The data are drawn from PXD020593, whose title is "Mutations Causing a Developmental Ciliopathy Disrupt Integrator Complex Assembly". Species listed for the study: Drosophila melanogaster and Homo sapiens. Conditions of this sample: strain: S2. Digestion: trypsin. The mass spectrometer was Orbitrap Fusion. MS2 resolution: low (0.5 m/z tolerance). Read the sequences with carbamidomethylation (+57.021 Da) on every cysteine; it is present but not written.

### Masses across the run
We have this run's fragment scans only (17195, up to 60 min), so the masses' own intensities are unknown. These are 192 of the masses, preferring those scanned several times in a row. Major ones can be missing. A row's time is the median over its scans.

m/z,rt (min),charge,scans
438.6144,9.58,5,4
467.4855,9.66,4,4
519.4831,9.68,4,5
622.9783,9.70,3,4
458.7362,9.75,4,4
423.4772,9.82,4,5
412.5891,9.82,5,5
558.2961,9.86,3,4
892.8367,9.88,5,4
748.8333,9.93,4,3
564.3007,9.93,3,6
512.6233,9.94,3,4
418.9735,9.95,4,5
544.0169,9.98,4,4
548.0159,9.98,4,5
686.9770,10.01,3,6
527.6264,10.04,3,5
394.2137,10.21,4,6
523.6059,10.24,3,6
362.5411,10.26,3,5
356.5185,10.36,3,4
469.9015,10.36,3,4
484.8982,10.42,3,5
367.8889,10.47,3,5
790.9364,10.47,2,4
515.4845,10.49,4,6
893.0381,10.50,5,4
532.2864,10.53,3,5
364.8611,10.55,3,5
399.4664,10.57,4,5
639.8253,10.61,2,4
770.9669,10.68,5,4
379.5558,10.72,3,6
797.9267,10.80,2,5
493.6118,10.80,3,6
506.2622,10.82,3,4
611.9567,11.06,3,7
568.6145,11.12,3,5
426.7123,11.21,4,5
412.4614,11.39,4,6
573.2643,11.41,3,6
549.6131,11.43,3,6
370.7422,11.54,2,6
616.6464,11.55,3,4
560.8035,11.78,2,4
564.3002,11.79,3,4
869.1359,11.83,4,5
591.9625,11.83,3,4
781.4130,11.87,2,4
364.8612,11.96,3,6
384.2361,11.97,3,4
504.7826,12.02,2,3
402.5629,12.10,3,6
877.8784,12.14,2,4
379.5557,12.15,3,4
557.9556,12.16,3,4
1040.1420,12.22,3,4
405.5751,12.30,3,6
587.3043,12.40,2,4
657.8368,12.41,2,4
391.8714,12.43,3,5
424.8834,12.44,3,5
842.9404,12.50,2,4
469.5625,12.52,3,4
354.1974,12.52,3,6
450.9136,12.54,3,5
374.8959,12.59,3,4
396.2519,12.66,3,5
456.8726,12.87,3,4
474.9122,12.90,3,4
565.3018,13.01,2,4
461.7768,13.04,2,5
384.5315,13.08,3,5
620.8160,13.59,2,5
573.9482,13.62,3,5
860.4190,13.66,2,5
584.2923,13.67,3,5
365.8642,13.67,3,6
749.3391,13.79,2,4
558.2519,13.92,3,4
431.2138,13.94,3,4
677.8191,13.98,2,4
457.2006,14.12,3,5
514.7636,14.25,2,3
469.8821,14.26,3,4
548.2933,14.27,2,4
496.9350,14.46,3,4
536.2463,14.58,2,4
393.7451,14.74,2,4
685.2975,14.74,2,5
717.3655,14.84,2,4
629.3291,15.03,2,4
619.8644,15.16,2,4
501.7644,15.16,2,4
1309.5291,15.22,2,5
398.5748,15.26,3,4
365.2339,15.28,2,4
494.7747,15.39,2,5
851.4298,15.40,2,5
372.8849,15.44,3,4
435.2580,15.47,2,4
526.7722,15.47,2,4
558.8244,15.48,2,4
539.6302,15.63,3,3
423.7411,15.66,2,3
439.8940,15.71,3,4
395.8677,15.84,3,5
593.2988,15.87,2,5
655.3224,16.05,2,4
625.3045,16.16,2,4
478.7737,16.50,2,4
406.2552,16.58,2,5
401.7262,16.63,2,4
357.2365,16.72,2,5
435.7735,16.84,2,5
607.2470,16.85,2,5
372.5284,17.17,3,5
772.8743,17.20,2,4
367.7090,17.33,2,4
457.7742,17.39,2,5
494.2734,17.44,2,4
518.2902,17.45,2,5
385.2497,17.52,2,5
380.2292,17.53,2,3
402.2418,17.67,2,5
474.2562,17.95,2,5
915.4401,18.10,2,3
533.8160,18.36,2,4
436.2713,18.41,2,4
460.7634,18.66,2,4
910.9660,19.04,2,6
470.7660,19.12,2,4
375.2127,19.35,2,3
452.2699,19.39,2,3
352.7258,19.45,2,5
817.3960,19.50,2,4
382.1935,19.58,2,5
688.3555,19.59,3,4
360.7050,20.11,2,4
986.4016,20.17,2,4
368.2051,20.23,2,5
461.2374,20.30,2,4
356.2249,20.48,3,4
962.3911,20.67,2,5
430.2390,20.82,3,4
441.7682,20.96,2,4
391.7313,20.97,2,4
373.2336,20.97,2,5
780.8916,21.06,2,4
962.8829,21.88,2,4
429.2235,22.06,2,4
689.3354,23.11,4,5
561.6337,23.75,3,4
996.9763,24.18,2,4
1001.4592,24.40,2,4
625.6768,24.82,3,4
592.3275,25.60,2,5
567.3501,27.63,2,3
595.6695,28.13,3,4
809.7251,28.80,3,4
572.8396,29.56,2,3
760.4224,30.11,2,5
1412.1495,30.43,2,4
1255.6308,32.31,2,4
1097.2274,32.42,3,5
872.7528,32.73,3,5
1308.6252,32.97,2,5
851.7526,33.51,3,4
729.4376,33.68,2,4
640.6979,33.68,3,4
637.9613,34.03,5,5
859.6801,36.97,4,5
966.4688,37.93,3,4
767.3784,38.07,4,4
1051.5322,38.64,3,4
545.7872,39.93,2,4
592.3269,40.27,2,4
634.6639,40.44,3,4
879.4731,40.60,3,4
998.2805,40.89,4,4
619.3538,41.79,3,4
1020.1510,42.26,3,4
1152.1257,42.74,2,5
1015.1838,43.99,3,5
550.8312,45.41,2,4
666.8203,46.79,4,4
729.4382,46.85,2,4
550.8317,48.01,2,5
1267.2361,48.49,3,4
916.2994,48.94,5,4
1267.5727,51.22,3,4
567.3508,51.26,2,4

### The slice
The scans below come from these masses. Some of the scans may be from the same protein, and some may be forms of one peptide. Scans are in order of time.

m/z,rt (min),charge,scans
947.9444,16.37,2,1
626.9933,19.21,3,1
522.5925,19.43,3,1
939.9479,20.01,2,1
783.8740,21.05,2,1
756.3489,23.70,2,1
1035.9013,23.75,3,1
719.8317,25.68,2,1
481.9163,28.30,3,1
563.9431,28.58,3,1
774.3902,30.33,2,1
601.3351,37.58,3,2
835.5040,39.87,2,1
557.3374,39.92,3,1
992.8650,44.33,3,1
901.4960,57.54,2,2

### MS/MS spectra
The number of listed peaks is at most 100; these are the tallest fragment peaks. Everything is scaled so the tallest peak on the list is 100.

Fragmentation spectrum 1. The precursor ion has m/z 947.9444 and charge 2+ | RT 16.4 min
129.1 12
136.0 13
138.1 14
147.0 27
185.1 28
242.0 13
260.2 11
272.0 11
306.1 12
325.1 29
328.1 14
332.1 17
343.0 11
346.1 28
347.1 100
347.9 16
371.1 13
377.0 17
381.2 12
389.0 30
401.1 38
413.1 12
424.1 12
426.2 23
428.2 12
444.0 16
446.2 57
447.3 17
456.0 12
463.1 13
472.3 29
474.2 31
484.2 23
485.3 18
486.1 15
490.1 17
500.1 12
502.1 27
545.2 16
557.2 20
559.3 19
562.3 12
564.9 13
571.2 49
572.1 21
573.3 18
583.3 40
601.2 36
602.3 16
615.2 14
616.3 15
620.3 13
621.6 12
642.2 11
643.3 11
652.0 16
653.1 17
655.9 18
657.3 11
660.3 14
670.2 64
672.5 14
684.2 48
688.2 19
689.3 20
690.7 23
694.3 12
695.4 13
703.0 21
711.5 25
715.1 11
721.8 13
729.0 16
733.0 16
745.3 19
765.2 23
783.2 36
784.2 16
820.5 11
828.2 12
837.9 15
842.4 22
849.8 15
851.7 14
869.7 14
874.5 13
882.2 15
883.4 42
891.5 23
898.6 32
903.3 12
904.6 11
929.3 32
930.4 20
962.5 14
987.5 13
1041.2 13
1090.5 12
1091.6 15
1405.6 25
Top candidate: IAM(+15.99)SAPSMQASMQAQAQK, probability 99%
From: High mobility group protein DSP1 (Dsp1, Q24537)
Ions assigned: y1 147.0, b2 185.1, y3-18 328.1, b3 332.1, y3 346.1, b4-18 401.1, y4 474.2, b5 490.1, y5 545.2, a6 559.3, y8 or y17^2 891.5, y9 962.5, y10 1090.5, y13 1405.6

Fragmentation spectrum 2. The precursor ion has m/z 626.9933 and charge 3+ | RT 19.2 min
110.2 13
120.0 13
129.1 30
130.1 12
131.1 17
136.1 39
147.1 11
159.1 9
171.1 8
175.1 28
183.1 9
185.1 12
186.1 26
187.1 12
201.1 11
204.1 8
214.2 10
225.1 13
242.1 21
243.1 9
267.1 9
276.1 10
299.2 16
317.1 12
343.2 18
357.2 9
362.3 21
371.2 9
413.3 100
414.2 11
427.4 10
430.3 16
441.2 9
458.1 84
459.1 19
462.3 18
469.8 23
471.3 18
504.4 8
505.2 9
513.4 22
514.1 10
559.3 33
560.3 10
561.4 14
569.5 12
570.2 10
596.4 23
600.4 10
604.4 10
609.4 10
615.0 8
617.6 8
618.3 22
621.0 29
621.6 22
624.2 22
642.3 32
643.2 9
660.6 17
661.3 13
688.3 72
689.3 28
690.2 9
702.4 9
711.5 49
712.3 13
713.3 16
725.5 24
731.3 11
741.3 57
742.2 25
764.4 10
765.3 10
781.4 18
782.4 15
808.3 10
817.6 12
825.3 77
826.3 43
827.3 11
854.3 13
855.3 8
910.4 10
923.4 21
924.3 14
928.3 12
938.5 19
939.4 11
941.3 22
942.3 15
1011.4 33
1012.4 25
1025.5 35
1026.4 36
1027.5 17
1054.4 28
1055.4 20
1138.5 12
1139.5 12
Top candidate: RADDPSVLSIHEELAAR, probability 99%
From: LD24014p (Wdr33, Q9VNG2)
Ions assigned: a1 129.1, y1 175.1, y3-18 299.2, y3 317.1, b3 343.2, b7^2 371.2, y7^2 or y11^3 413.3, y4 430.3, b4 458.1, b4+i 459.1, y8^2 469.8, b9^2 471.3, y9^2 513.4, y5 559.3, y5+i 560.3, b11^2 596.4, b6-18 624.2, b6 642.3, b6+i 643.2, y6 688.3, y6+i 689.3, y13^2 711.5, a7 713.3, b13^2 725.5, b7 741.3, b7+i 742.2, b15^2 or y15-18^2 817.6, y7 825.3, b8 854.3, b8+i 855.3, b9-18 923.4, b9-18+i 924.3, y8 938.5, y8+i 939.4, y9 1025.5, b10 1054.4, b10+i 1055.4, y10 1138.5

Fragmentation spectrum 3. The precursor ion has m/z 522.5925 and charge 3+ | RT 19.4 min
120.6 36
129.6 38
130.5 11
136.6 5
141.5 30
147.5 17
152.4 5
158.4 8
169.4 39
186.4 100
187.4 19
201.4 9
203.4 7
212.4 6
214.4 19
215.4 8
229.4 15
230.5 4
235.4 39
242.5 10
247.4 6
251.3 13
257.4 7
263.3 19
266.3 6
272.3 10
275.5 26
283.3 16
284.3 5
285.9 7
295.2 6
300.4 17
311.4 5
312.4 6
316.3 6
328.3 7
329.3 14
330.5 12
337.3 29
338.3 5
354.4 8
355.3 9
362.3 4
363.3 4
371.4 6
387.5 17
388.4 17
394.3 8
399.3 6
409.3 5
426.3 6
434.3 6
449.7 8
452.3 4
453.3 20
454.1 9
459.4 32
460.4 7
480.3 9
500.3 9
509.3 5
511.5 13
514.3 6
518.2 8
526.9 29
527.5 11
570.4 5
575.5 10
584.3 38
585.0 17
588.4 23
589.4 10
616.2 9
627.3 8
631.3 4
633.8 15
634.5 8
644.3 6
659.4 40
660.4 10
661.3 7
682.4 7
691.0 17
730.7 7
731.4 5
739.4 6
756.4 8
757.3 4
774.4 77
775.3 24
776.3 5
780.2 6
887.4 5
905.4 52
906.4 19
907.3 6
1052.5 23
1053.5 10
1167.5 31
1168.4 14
Top candidate: ANNVDFMDAEALKK, probability 99%
From: Large ribosomal subunit protein uL1 (RpL10Ab, Q9VTP4)
Ions assigned: y3 388.4, b4 399.3, y8^2 453.3, y4 459.4, y4+i 460.4, b5 514.3, y9^2 526.9, y5-18 570.4, y10^2 584.3, y5 588.4, y5+i 589.4, y11^2 633.8, b6-17 644.3, y6 659.4, y6+i 660.4, y12^2 691.0, y7 774.4, y7+i 775.3, y8 905.4, y8+i 906.4, y9 1052.5, y9+i 1053.5, y10 1167.5, y10+i 1168.4

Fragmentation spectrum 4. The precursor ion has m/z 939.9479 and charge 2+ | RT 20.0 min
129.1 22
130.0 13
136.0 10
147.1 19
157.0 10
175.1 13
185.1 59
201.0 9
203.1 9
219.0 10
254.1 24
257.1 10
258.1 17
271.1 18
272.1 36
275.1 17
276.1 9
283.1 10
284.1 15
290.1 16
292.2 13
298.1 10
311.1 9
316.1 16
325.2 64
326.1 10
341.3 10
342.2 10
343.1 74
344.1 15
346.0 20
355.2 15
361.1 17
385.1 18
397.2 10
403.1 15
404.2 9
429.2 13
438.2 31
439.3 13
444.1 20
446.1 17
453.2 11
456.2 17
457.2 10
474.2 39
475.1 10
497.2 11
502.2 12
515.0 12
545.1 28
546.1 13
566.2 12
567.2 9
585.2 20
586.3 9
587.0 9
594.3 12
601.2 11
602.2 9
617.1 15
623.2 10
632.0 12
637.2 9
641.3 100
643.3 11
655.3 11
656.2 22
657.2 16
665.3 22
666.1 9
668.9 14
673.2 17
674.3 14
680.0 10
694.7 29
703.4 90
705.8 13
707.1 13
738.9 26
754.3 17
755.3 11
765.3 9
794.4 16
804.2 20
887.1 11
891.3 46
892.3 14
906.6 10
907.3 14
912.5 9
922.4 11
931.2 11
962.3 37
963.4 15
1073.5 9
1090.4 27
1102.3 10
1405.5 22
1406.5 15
Compared with scan 1, the neutral mass is about 15.99 Da lighter. Shared peaks include scan 1's b2, y1, y3, y5, y9 and y10. Shifted by that mass: scan 1's b3 to 316.1.
Top candidate: IAMSAPSMQASMQAQAQK, probability 99%
From: High mobility group protein DSP1 (Dsp1, Q24537)
Ions assigned: y1 147.1, a2 157.0, b2 185.1, y2-18 257.1, y2 275.1, b3-18 298.1, b3 316.1, y3 346.0, b4-18 385.1, b4 403.1, a5 446.1, b5-18 or y4-18 456.2, y4 or b5 474.2, y5 545.1, y5+i 546.1, y6-17 656.2, y6 673.2, y13^2 703.4, y14^2 738.9, y7 804.2, y8 891.3, y8+i 892.3, y9 962.3, y9+i 963.4, y10 1090.4, y13 or b14 1405.5

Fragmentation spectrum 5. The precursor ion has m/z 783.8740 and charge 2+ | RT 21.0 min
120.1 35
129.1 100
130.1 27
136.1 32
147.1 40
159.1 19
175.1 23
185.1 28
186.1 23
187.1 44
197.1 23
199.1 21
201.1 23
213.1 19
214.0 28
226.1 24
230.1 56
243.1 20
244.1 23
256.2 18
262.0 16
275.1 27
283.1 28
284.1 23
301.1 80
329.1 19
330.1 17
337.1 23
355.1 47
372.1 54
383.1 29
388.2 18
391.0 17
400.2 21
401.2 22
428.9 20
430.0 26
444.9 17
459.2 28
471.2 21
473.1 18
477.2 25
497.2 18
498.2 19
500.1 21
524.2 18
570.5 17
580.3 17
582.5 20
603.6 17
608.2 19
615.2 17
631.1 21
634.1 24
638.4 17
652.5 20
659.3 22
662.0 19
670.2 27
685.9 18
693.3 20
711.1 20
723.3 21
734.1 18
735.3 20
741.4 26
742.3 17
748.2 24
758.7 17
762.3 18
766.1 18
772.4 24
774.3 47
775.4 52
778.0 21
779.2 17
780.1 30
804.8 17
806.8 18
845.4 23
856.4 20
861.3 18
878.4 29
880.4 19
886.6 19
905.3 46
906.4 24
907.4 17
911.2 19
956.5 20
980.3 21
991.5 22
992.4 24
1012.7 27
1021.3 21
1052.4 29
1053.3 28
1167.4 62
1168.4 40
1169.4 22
Against scan 3, the neutral mass is about 0.98 Da heavier. The peaks in common include scan 3's y3, y4, y6, y7, y8, y9 and y10.
Top candidate: AN(+0.98)NVDFMDAEALKK, probability 85%; alternatively ANN(+0.98)VDFMDAEALKK, probability 10%
Localization is not certain.
From: Large ribosomal subunit protein uL1 (RpL10Ab, Q9VTP4)
Ions assigned under the best match: immonium F 120.1, y1 147.1, b2 187.1, y2 275.1, b3-18 283.1, b3 301.1, a4 372.1, b4-17 383.1, y3 388.2, b4 400.2, y4 459.2, b5-17 498.2, a6 634.1, y6 659.3, y13^2 748.2, y7 774.3, y8 905.3, y8+i 906.4, y9 1052.4, y10 1167.4, y10+i 1168.4

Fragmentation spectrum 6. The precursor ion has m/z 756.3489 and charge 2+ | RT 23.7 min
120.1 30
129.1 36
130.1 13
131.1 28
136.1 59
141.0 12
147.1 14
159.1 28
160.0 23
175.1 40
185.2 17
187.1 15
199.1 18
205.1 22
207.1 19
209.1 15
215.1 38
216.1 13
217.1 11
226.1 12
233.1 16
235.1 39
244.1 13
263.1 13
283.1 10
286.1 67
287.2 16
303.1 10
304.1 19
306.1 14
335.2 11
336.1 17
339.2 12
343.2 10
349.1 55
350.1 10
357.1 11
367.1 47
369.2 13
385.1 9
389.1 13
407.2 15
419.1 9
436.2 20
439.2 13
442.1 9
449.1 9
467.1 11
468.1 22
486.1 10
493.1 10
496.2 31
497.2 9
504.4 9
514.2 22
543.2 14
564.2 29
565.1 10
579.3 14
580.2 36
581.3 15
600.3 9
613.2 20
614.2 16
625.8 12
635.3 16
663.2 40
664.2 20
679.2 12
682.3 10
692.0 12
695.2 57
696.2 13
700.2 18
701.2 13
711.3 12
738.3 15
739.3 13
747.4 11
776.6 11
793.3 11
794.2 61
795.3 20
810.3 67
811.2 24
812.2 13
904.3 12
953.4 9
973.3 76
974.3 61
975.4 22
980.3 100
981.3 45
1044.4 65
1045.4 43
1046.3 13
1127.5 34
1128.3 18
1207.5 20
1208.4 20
Top candidate: MTAYAYFVQTCR picked at isotope +1, probability 99%
From: High mobility group protein DSP1 (Dsp1, Q24537)
Ions assigned: immonium F 120.1, immonium Y 136.1, y1 175.1, a2 205.1, b2-18 215.1, b2 233.1, b3-18 286.1, b3 304.1, y2 335.2, y3-17 419.1, y3 436.2, a4 439.2, b4-18 449.1, b4 467.1, y4 564.2, y4+i 565.1, y5 663.2, y5+i 664.2, y6-17 793.3, y6 810.3, y6+i 811.2, y7 973.3, y8 1044.4, y8+i 1045.4, y9 1207.5, y9+i 1208.4

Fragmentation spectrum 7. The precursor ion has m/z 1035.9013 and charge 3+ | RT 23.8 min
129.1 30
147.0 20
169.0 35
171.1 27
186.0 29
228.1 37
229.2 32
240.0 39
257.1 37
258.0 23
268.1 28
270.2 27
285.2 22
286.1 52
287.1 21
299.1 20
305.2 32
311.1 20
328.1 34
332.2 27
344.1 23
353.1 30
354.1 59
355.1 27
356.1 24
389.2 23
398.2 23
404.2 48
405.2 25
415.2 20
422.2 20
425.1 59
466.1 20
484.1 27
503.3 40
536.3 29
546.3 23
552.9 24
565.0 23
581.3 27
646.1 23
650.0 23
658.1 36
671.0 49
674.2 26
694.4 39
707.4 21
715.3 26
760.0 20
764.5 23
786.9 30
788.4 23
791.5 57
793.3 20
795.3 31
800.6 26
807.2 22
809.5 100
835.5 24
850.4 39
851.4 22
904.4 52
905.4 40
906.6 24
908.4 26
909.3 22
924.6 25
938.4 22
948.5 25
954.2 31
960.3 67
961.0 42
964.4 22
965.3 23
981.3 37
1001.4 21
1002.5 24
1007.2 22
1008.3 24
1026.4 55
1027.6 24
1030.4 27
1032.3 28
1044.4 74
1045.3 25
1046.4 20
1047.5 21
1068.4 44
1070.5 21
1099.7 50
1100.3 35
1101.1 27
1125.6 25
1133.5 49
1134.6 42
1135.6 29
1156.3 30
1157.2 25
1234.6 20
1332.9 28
Top candidate: VAGGASPAALIGKPAGGLPATNTTQGSSAVVVSAK, probability 99%
From: La-related protein Larp4B (Larp4B, Q9I7T7)
Ions assigned: y1-18 129.1, y1 147.0, b2 171.1, b3 228.1, b4 285.2, y3 305.2, y4 404.2, a6 415.2, b6-18 425.1, y5 503.3, b10 795.3, y17^2 809.5, y10 904.4, b11 908.4, y32^3 960.3, y22^2 1007.2, y24^2 1099.7, y12 1133.5, y12+i 1134.6, y25^2 1156.3, y13 1234.6

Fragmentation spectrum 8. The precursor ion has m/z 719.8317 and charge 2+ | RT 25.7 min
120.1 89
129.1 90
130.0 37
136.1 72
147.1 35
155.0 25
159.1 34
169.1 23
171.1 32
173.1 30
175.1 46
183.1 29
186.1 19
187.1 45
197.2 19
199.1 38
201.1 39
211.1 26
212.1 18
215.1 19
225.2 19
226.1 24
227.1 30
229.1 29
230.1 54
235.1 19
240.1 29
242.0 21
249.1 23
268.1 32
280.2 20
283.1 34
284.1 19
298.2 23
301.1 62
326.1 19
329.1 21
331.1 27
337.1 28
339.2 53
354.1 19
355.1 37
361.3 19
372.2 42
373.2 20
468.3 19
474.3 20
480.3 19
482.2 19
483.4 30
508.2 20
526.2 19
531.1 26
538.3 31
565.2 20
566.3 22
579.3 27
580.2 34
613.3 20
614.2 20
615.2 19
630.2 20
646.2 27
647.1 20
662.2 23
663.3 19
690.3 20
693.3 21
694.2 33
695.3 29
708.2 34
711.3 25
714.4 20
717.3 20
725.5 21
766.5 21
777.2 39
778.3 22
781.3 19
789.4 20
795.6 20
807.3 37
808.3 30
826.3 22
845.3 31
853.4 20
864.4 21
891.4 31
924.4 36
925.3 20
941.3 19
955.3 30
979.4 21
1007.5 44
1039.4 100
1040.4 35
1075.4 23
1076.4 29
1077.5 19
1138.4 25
Top candidate: ANN(+0.98)VDFMDAEALK, probability 50%; alternatively AN(+0.98)NVDFMDAEALK, probability 50%
Localization is not certain.
From: Large ribosomal subunit protein uL1 (RpL10Ab, Q9VTP4)
Ions assigned under the best match: immonium F 120.1, y1-18 129.1, y1 147.1, b2-17 169.1, b2 186.1, b3-18 283.1, b3 301.1, y3 331.1, a4 372.2, y5 531.1, y6 646.2, b6 662.2, y7 777.2, y7+i 778.3, y8 924.4, y8+i 925.3, b9 979.4, y9 1039.4, y9+i 1040.4, y10 1138.4

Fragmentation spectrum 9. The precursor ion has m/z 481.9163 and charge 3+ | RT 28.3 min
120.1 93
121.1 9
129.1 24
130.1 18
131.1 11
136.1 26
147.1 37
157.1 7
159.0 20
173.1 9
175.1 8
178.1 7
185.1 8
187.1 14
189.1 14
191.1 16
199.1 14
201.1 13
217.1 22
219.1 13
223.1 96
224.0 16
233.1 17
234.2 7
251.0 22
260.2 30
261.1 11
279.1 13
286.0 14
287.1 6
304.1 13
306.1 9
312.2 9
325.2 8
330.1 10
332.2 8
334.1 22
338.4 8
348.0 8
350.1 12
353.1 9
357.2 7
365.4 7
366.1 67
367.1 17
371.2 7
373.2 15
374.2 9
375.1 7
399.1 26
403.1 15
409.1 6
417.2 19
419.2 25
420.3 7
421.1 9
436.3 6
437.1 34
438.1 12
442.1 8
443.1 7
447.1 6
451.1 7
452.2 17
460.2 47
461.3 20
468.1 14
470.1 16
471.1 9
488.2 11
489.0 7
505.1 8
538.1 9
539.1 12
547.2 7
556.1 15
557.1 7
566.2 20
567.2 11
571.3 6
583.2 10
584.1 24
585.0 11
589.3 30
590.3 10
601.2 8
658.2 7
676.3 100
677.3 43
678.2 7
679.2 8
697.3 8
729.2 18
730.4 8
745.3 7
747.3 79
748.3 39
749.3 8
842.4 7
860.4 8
Top candidate: SYDAFLASESLIK, probability 99%
From: Large ribosomal subunit protein uL1 (RpL10Ab, Q9VTP4)
Ions assigned: immonium F 120.1, immonium Y 136.1, y1 147.1, a2 223.1, b2 251.0, y2 260.2, b3-18 348.0, b3 366.1, b3+i 367.1, y3 373.2, a4 409.1, b4 437.1, b4+i 438.1, y4 460.2, y4+i 461.3, b5-18 566.2, y5-18 571.3, b5 584.1, b5+i 585.0, y5 589.3, y5+i 590.3, y6 676.3, y6+i 677.3, b6-18 or y12^2 679.2, b6 697.3, y7 747.3, y7+i 748.3, y8-18 842.4, y8 860.4

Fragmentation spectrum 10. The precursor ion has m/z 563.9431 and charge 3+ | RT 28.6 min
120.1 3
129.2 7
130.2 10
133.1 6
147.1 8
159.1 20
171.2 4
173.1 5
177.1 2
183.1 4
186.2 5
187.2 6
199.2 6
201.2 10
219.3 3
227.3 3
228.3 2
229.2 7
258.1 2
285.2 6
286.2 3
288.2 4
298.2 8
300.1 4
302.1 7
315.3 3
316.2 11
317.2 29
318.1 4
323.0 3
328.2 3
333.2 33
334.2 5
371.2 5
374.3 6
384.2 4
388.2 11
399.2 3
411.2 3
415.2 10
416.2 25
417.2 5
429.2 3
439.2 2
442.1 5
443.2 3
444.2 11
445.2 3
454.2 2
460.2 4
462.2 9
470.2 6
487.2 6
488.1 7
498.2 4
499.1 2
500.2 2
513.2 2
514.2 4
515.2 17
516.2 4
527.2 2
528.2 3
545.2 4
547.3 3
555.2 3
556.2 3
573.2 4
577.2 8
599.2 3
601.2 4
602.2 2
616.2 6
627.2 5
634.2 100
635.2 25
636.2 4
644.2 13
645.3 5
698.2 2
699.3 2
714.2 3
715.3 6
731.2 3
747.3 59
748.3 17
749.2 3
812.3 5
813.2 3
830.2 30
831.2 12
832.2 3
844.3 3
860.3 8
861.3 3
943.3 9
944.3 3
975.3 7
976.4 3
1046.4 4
Top candidate: MGQVVEADILGDEWK, probability 99%
From: Small ribosomal subunit protein eS6 (RpS6, P29327)
Ions assigned: y1-17 130.2, y1 147.1, immonium W 159.1, y2-17 316.2, b3 317.2, y2 333.2, a4 388.2, b4-17 399.2, b4 416.2, b4+i 417.2, y3-18 444.2, y3 462.2, b5-17 498.2, b5 515.2, b5+i 516.2, y4 577.2, b6-17 627.2, y5 634.2, y5+i 635.2, b6 644.2, b6+i 645.3, b7 715.3, y6 747.3, y6+i 748.3, b8 830.2, b8+i 831.2, y7 860.3, y7+i 861.3, b9 943.3, b9+i 944.3, y9 1046.4

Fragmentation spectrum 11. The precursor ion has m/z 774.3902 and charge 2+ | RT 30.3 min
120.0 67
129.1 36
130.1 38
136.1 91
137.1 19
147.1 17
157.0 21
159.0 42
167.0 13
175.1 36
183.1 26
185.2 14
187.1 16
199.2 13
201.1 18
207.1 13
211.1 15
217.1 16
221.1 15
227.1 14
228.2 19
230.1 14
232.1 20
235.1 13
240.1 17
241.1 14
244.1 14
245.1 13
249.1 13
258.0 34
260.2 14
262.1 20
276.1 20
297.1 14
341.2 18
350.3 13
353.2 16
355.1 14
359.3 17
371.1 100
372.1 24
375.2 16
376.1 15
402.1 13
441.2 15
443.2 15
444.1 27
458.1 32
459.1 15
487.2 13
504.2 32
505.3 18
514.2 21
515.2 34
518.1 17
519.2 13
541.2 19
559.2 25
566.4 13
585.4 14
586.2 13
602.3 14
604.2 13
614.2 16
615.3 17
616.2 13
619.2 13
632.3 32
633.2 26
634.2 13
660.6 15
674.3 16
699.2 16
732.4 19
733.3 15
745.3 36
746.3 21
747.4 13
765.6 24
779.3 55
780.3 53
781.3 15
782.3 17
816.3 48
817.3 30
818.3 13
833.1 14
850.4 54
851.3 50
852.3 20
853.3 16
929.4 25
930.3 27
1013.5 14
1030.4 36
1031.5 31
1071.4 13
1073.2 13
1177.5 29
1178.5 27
Top candidate: CPIFTLAWTPEGR, probability 99%
From: LD24014p (Wdr33, Q9VNG2)
Ions assigned: immonium F 120.0, y1-18 157.0, immonium W 159.0, y1 175.1, a2 230.1, y2 232.1, b2-18 240.1, b2 258.0, b3 371.1, b3+i 372.1, y4-17 441.2, y4 458.1, b4 518.1, y5-18 541.2, y5 559.2, b5 619.2, b6 732.4, y6 745.3, y6+i 746.3, precursor-18^2 765.6, y7 816.3, y7+i 817.3, y8 929.4, y9-17 1013.5, y9 1030.4, y10 1177.5

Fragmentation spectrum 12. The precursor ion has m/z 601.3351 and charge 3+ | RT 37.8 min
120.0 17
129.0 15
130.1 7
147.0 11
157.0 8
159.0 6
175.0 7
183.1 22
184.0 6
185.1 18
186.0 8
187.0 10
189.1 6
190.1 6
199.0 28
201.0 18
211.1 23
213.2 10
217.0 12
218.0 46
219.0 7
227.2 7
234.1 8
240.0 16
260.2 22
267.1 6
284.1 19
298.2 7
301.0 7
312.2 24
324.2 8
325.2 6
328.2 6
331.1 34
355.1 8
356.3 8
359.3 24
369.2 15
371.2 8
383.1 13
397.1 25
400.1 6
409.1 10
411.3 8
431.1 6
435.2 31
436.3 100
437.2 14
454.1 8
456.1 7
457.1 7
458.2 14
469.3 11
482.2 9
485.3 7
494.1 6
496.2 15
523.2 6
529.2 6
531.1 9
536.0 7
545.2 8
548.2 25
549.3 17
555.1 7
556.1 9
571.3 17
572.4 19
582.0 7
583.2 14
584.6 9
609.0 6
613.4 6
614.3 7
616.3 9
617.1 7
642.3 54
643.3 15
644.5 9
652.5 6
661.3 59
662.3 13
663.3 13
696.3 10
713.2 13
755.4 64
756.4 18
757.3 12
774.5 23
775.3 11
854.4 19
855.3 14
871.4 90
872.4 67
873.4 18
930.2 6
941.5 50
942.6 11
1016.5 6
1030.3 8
Top candidate: GCIVDANMSVLALVVLK, probability 99%
From: Small ribosomal subunit protein eS6 (RpS6, P29327)
Ions assigned: y1-18 129.0, y1 147.0, b2 218.0, y2 260.2, b3 331.1, y3 359.3, b8^2 431.1, y4 458.2, b5 545.2, y5 571.3, b12^2 or b6 616.3, y6 642.3, y6+i 643.3, b7-17 or b14-18^2 713.2, y7 755.4, y7+i 756.4, y8 854.4, y9 941.5, y9+i 942.6

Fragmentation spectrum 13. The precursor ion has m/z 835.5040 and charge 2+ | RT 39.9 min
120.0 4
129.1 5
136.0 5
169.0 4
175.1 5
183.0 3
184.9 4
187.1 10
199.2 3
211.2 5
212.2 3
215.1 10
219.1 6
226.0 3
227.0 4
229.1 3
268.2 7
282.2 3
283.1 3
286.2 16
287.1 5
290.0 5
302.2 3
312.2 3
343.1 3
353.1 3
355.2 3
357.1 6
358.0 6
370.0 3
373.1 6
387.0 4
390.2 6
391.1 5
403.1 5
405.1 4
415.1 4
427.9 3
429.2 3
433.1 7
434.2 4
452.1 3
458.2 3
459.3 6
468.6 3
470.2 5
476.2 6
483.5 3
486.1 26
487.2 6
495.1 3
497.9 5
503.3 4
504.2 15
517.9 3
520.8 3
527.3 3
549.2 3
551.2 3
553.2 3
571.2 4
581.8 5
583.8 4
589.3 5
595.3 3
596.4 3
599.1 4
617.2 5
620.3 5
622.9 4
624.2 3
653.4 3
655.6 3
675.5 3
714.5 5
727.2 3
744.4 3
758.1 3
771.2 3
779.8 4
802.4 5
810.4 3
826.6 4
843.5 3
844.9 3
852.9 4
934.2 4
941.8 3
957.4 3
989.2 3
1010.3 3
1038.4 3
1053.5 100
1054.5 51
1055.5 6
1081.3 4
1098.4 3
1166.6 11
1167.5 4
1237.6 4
Top candidate: TLAFAIPIVQLLSQR, probability 99%
From: Probable ATP-dependent RNA helicase Dbp73D (Dbp73D, P26802)
Ions assigned: immonium F 120.0, y1 175.1, a2 187.1, b2 215.1, b3-18 268.2, b3 286.2, y3-17 373.1, y3 390.2, a4 405.1, b4-18 415.1, b4 433.1, a5 476.2, b5-18 or y4-17 486.1, y4 503.3, b5 504.2, a6 589.3, b6 617.2, y6 744.4, y7 843.5, y9 1053.5, y10 1166.6

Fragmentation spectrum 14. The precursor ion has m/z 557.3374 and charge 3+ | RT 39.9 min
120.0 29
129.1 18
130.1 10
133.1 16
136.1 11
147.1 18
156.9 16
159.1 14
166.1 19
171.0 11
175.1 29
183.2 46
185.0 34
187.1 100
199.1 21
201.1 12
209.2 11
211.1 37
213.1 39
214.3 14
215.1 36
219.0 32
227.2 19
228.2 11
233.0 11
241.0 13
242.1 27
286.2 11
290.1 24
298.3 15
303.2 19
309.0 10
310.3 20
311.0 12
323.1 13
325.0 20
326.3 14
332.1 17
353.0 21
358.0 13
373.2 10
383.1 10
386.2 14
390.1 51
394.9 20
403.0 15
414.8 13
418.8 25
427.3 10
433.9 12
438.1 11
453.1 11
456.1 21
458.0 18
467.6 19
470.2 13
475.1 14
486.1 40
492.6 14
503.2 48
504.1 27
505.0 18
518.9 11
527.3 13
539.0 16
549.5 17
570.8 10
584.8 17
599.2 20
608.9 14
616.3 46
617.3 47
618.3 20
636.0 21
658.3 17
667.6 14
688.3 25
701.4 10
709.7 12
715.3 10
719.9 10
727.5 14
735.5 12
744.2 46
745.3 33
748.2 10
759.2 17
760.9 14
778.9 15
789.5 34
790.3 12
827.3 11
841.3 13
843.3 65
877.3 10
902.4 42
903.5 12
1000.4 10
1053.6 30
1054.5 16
The same neutral mass as scan 13, in a different charge state and at about the same time. Recurring here: scan 13's b2, b6, y1, y3, y4, y6, y7 and y9.
Top candidate: TLAFAIPIVQLLSQR, probability 99%
From: Probable ATP-dependent RNA helicase Dbp73D (Dbp73D, P26802)
Ions assigned: immonium F 120.0, y1 175.1, a2 187.1, b2 215.1, y2 303.2, y3 390.1, y4 503.2, y9^2 527.3, y5 616.3, b6 617.3, b6+i 618.3, y6 744.2, y7 843.3, y9 1053.6

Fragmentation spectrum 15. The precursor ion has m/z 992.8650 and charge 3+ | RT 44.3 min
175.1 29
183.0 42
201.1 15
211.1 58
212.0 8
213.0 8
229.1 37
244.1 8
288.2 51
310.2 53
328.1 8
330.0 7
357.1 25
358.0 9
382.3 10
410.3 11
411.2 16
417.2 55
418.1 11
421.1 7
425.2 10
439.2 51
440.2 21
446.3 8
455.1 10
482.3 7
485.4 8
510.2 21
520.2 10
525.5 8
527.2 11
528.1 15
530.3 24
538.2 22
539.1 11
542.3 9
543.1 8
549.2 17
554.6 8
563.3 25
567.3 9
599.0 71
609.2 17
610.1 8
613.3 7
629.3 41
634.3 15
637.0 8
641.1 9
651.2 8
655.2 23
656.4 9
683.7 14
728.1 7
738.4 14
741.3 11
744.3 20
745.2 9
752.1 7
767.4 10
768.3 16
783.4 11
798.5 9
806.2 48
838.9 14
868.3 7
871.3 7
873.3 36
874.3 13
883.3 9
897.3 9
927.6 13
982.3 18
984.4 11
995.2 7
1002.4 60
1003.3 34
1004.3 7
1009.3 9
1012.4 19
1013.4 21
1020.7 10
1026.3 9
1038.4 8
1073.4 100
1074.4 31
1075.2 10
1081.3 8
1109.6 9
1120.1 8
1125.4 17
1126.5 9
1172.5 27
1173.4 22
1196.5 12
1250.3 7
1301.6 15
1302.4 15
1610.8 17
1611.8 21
Top candidate: VEQGAGILDEIAAVPLVEVAEEDVLELR, probability 99%
From: Zinc finger 30C (zf30C, O44122)
Ions assigned: y1 175.1, b2 229.1, y2 288.2, b7^2 328.1, b3 357.1, y3 417.2, y3+i 418.1, y4 530.3, b6 542.3, b12^2 599.0, y5 629.3, b7 655.2, b7+i 656.4, b14^2 683.7, y6 744.3, y6+i 745.2, b8 768.3, y14^2 806.2, b17^2 838.9, y7 873.3, y7+i 874.3, b9 883.3, y8 1002.4, y8+i 1003.3, b10 1012.4, y9 1073.4, y9+i 1074.4, b11 1125.4, b11+i 1126.5, y10 1172.5, y10+i 1173.4, b12 1196.5, y11 1301.6, y11+i 1302.4, y14 1610.8, y14+i 1611.8

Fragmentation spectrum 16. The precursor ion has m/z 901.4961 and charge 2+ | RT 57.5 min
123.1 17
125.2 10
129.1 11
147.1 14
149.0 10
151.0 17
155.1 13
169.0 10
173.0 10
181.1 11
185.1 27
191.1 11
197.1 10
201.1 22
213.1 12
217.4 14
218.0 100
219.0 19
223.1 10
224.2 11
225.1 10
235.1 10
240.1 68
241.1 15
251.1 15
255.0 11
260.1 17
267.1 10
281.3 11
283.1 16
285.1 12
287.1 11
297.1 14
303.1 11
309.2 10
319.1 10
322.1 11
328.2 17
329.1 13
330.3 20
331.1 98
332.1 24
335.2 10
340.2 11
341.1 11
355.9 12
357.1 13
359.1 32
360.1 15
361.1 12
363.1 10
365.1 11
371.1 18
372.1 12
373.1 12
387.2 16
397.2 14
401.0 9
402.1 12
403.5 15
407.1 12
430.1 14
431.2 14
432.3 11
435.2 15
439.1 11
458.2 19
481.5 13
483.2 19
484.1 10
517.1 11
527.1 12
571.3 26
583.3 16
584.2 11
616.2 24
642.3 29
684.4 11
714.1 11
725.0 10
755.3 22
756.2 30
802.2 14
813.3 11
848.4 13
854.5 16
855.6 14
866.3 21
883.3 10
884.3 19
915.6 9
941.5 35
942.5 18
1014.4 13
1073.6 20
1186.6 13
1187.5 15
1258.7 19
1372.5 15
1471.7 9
Same neutral mass as scan 12, in a different charge state, but 20 min later. The peaks in common include that scan's y2, y3, y4, y5, y6, y7, y8 and y9.
Top candidate: GCIVDANMSVLALVVLK, probability 99%
From: Small ribosomal subunit protein eS6 (RpS6, P29327)
Ions assigned: y1 147.1, b2 218.0, y2 260.1, b3 331.1, y3 359.1, a4 402.1, b4 430.1, y4 458.2, a5 517.1, b5-18 527.1, y5 571.3, b6 616.2, y6 642.3, y7 755.3, y8 854.5, y9 941.5, y9+i 942.5, y11 1186.6, y13 1372.5, y14 1471.7

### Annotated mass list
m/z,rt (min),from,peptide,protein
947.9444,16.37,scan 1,IAM(+15.99)SAPSMQASMQAQAQK,Dsp1
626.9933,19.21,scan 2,RADDPSVLSIHEELAAR,Wdr33
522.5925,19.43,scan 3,ANNVDFMDAEALKK,RpL10Ab
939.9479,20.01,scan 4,IAMSAPSMQASMQAQAQK,Dsp1
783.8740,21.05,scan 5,AN(+0.98)NVDFMDAEALKK (site uncertain),RpL10Ab
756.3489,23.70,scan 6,MTAYAYFVQTCR picked at isotope +1,Dsp1
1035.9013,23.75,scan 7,VAGGASPAALIGKPAGGLPATNTTQGSSAVVVSAK,Larp4B
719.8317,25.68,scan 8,ANN(+0.98)VDFMDAEALK (site uncertain),RpL10Ab
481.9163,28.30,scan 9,SYDAFLASESLIK,RpL10Ab
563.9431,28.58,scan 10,MGQVVEADILGDEWK,RpS6
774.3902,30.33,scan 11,CPIFTLAWTPEGR,Wdr33
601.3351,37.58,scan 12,GCIVDANMSVLALVVLK,RpS6
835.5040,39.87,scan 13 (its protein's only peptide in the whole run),TLAFAIPIVQLLSQR,Dbp73D (rests on one peptide)
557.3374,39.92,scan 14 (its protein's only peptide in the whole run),TLAFAIPIVQLLSQR,Dbp73D (rests on one peptide)
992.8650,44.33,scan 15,VEQGAGILDEIAAVPLVEVAEEDVLELR,zf30C
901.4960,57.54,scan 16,GCIVDANMSVLALVVLK,RpS6

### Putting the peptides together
- Scans 1, 4 and 6: 2 peptides of High mobility group protein DSP1 (Dsp1, Q24537). These scans cover residues 183-194 and 344-361 of its 393 residues.
- Scans 2 and 11: 2 peptides of LD24014p (Wdr33, Q9VNG2). These scans cover residues 147-159 and 525-541 of its 807 residues.
- Scans 3, 5, 8 and 9: 3 peptides of Large ribosomal subunit protein uL1 (RpL10Ab, Q9VTP4). These scans cover residues 79-92 and 106-118 of its 217 residues.
- Scans 10, 12 and 16: 2 peptides of Small ribosomal subunit protein eS6 (RpS6, P29327). These scans cover residues 32-46 and 99-115 of its 248 residues.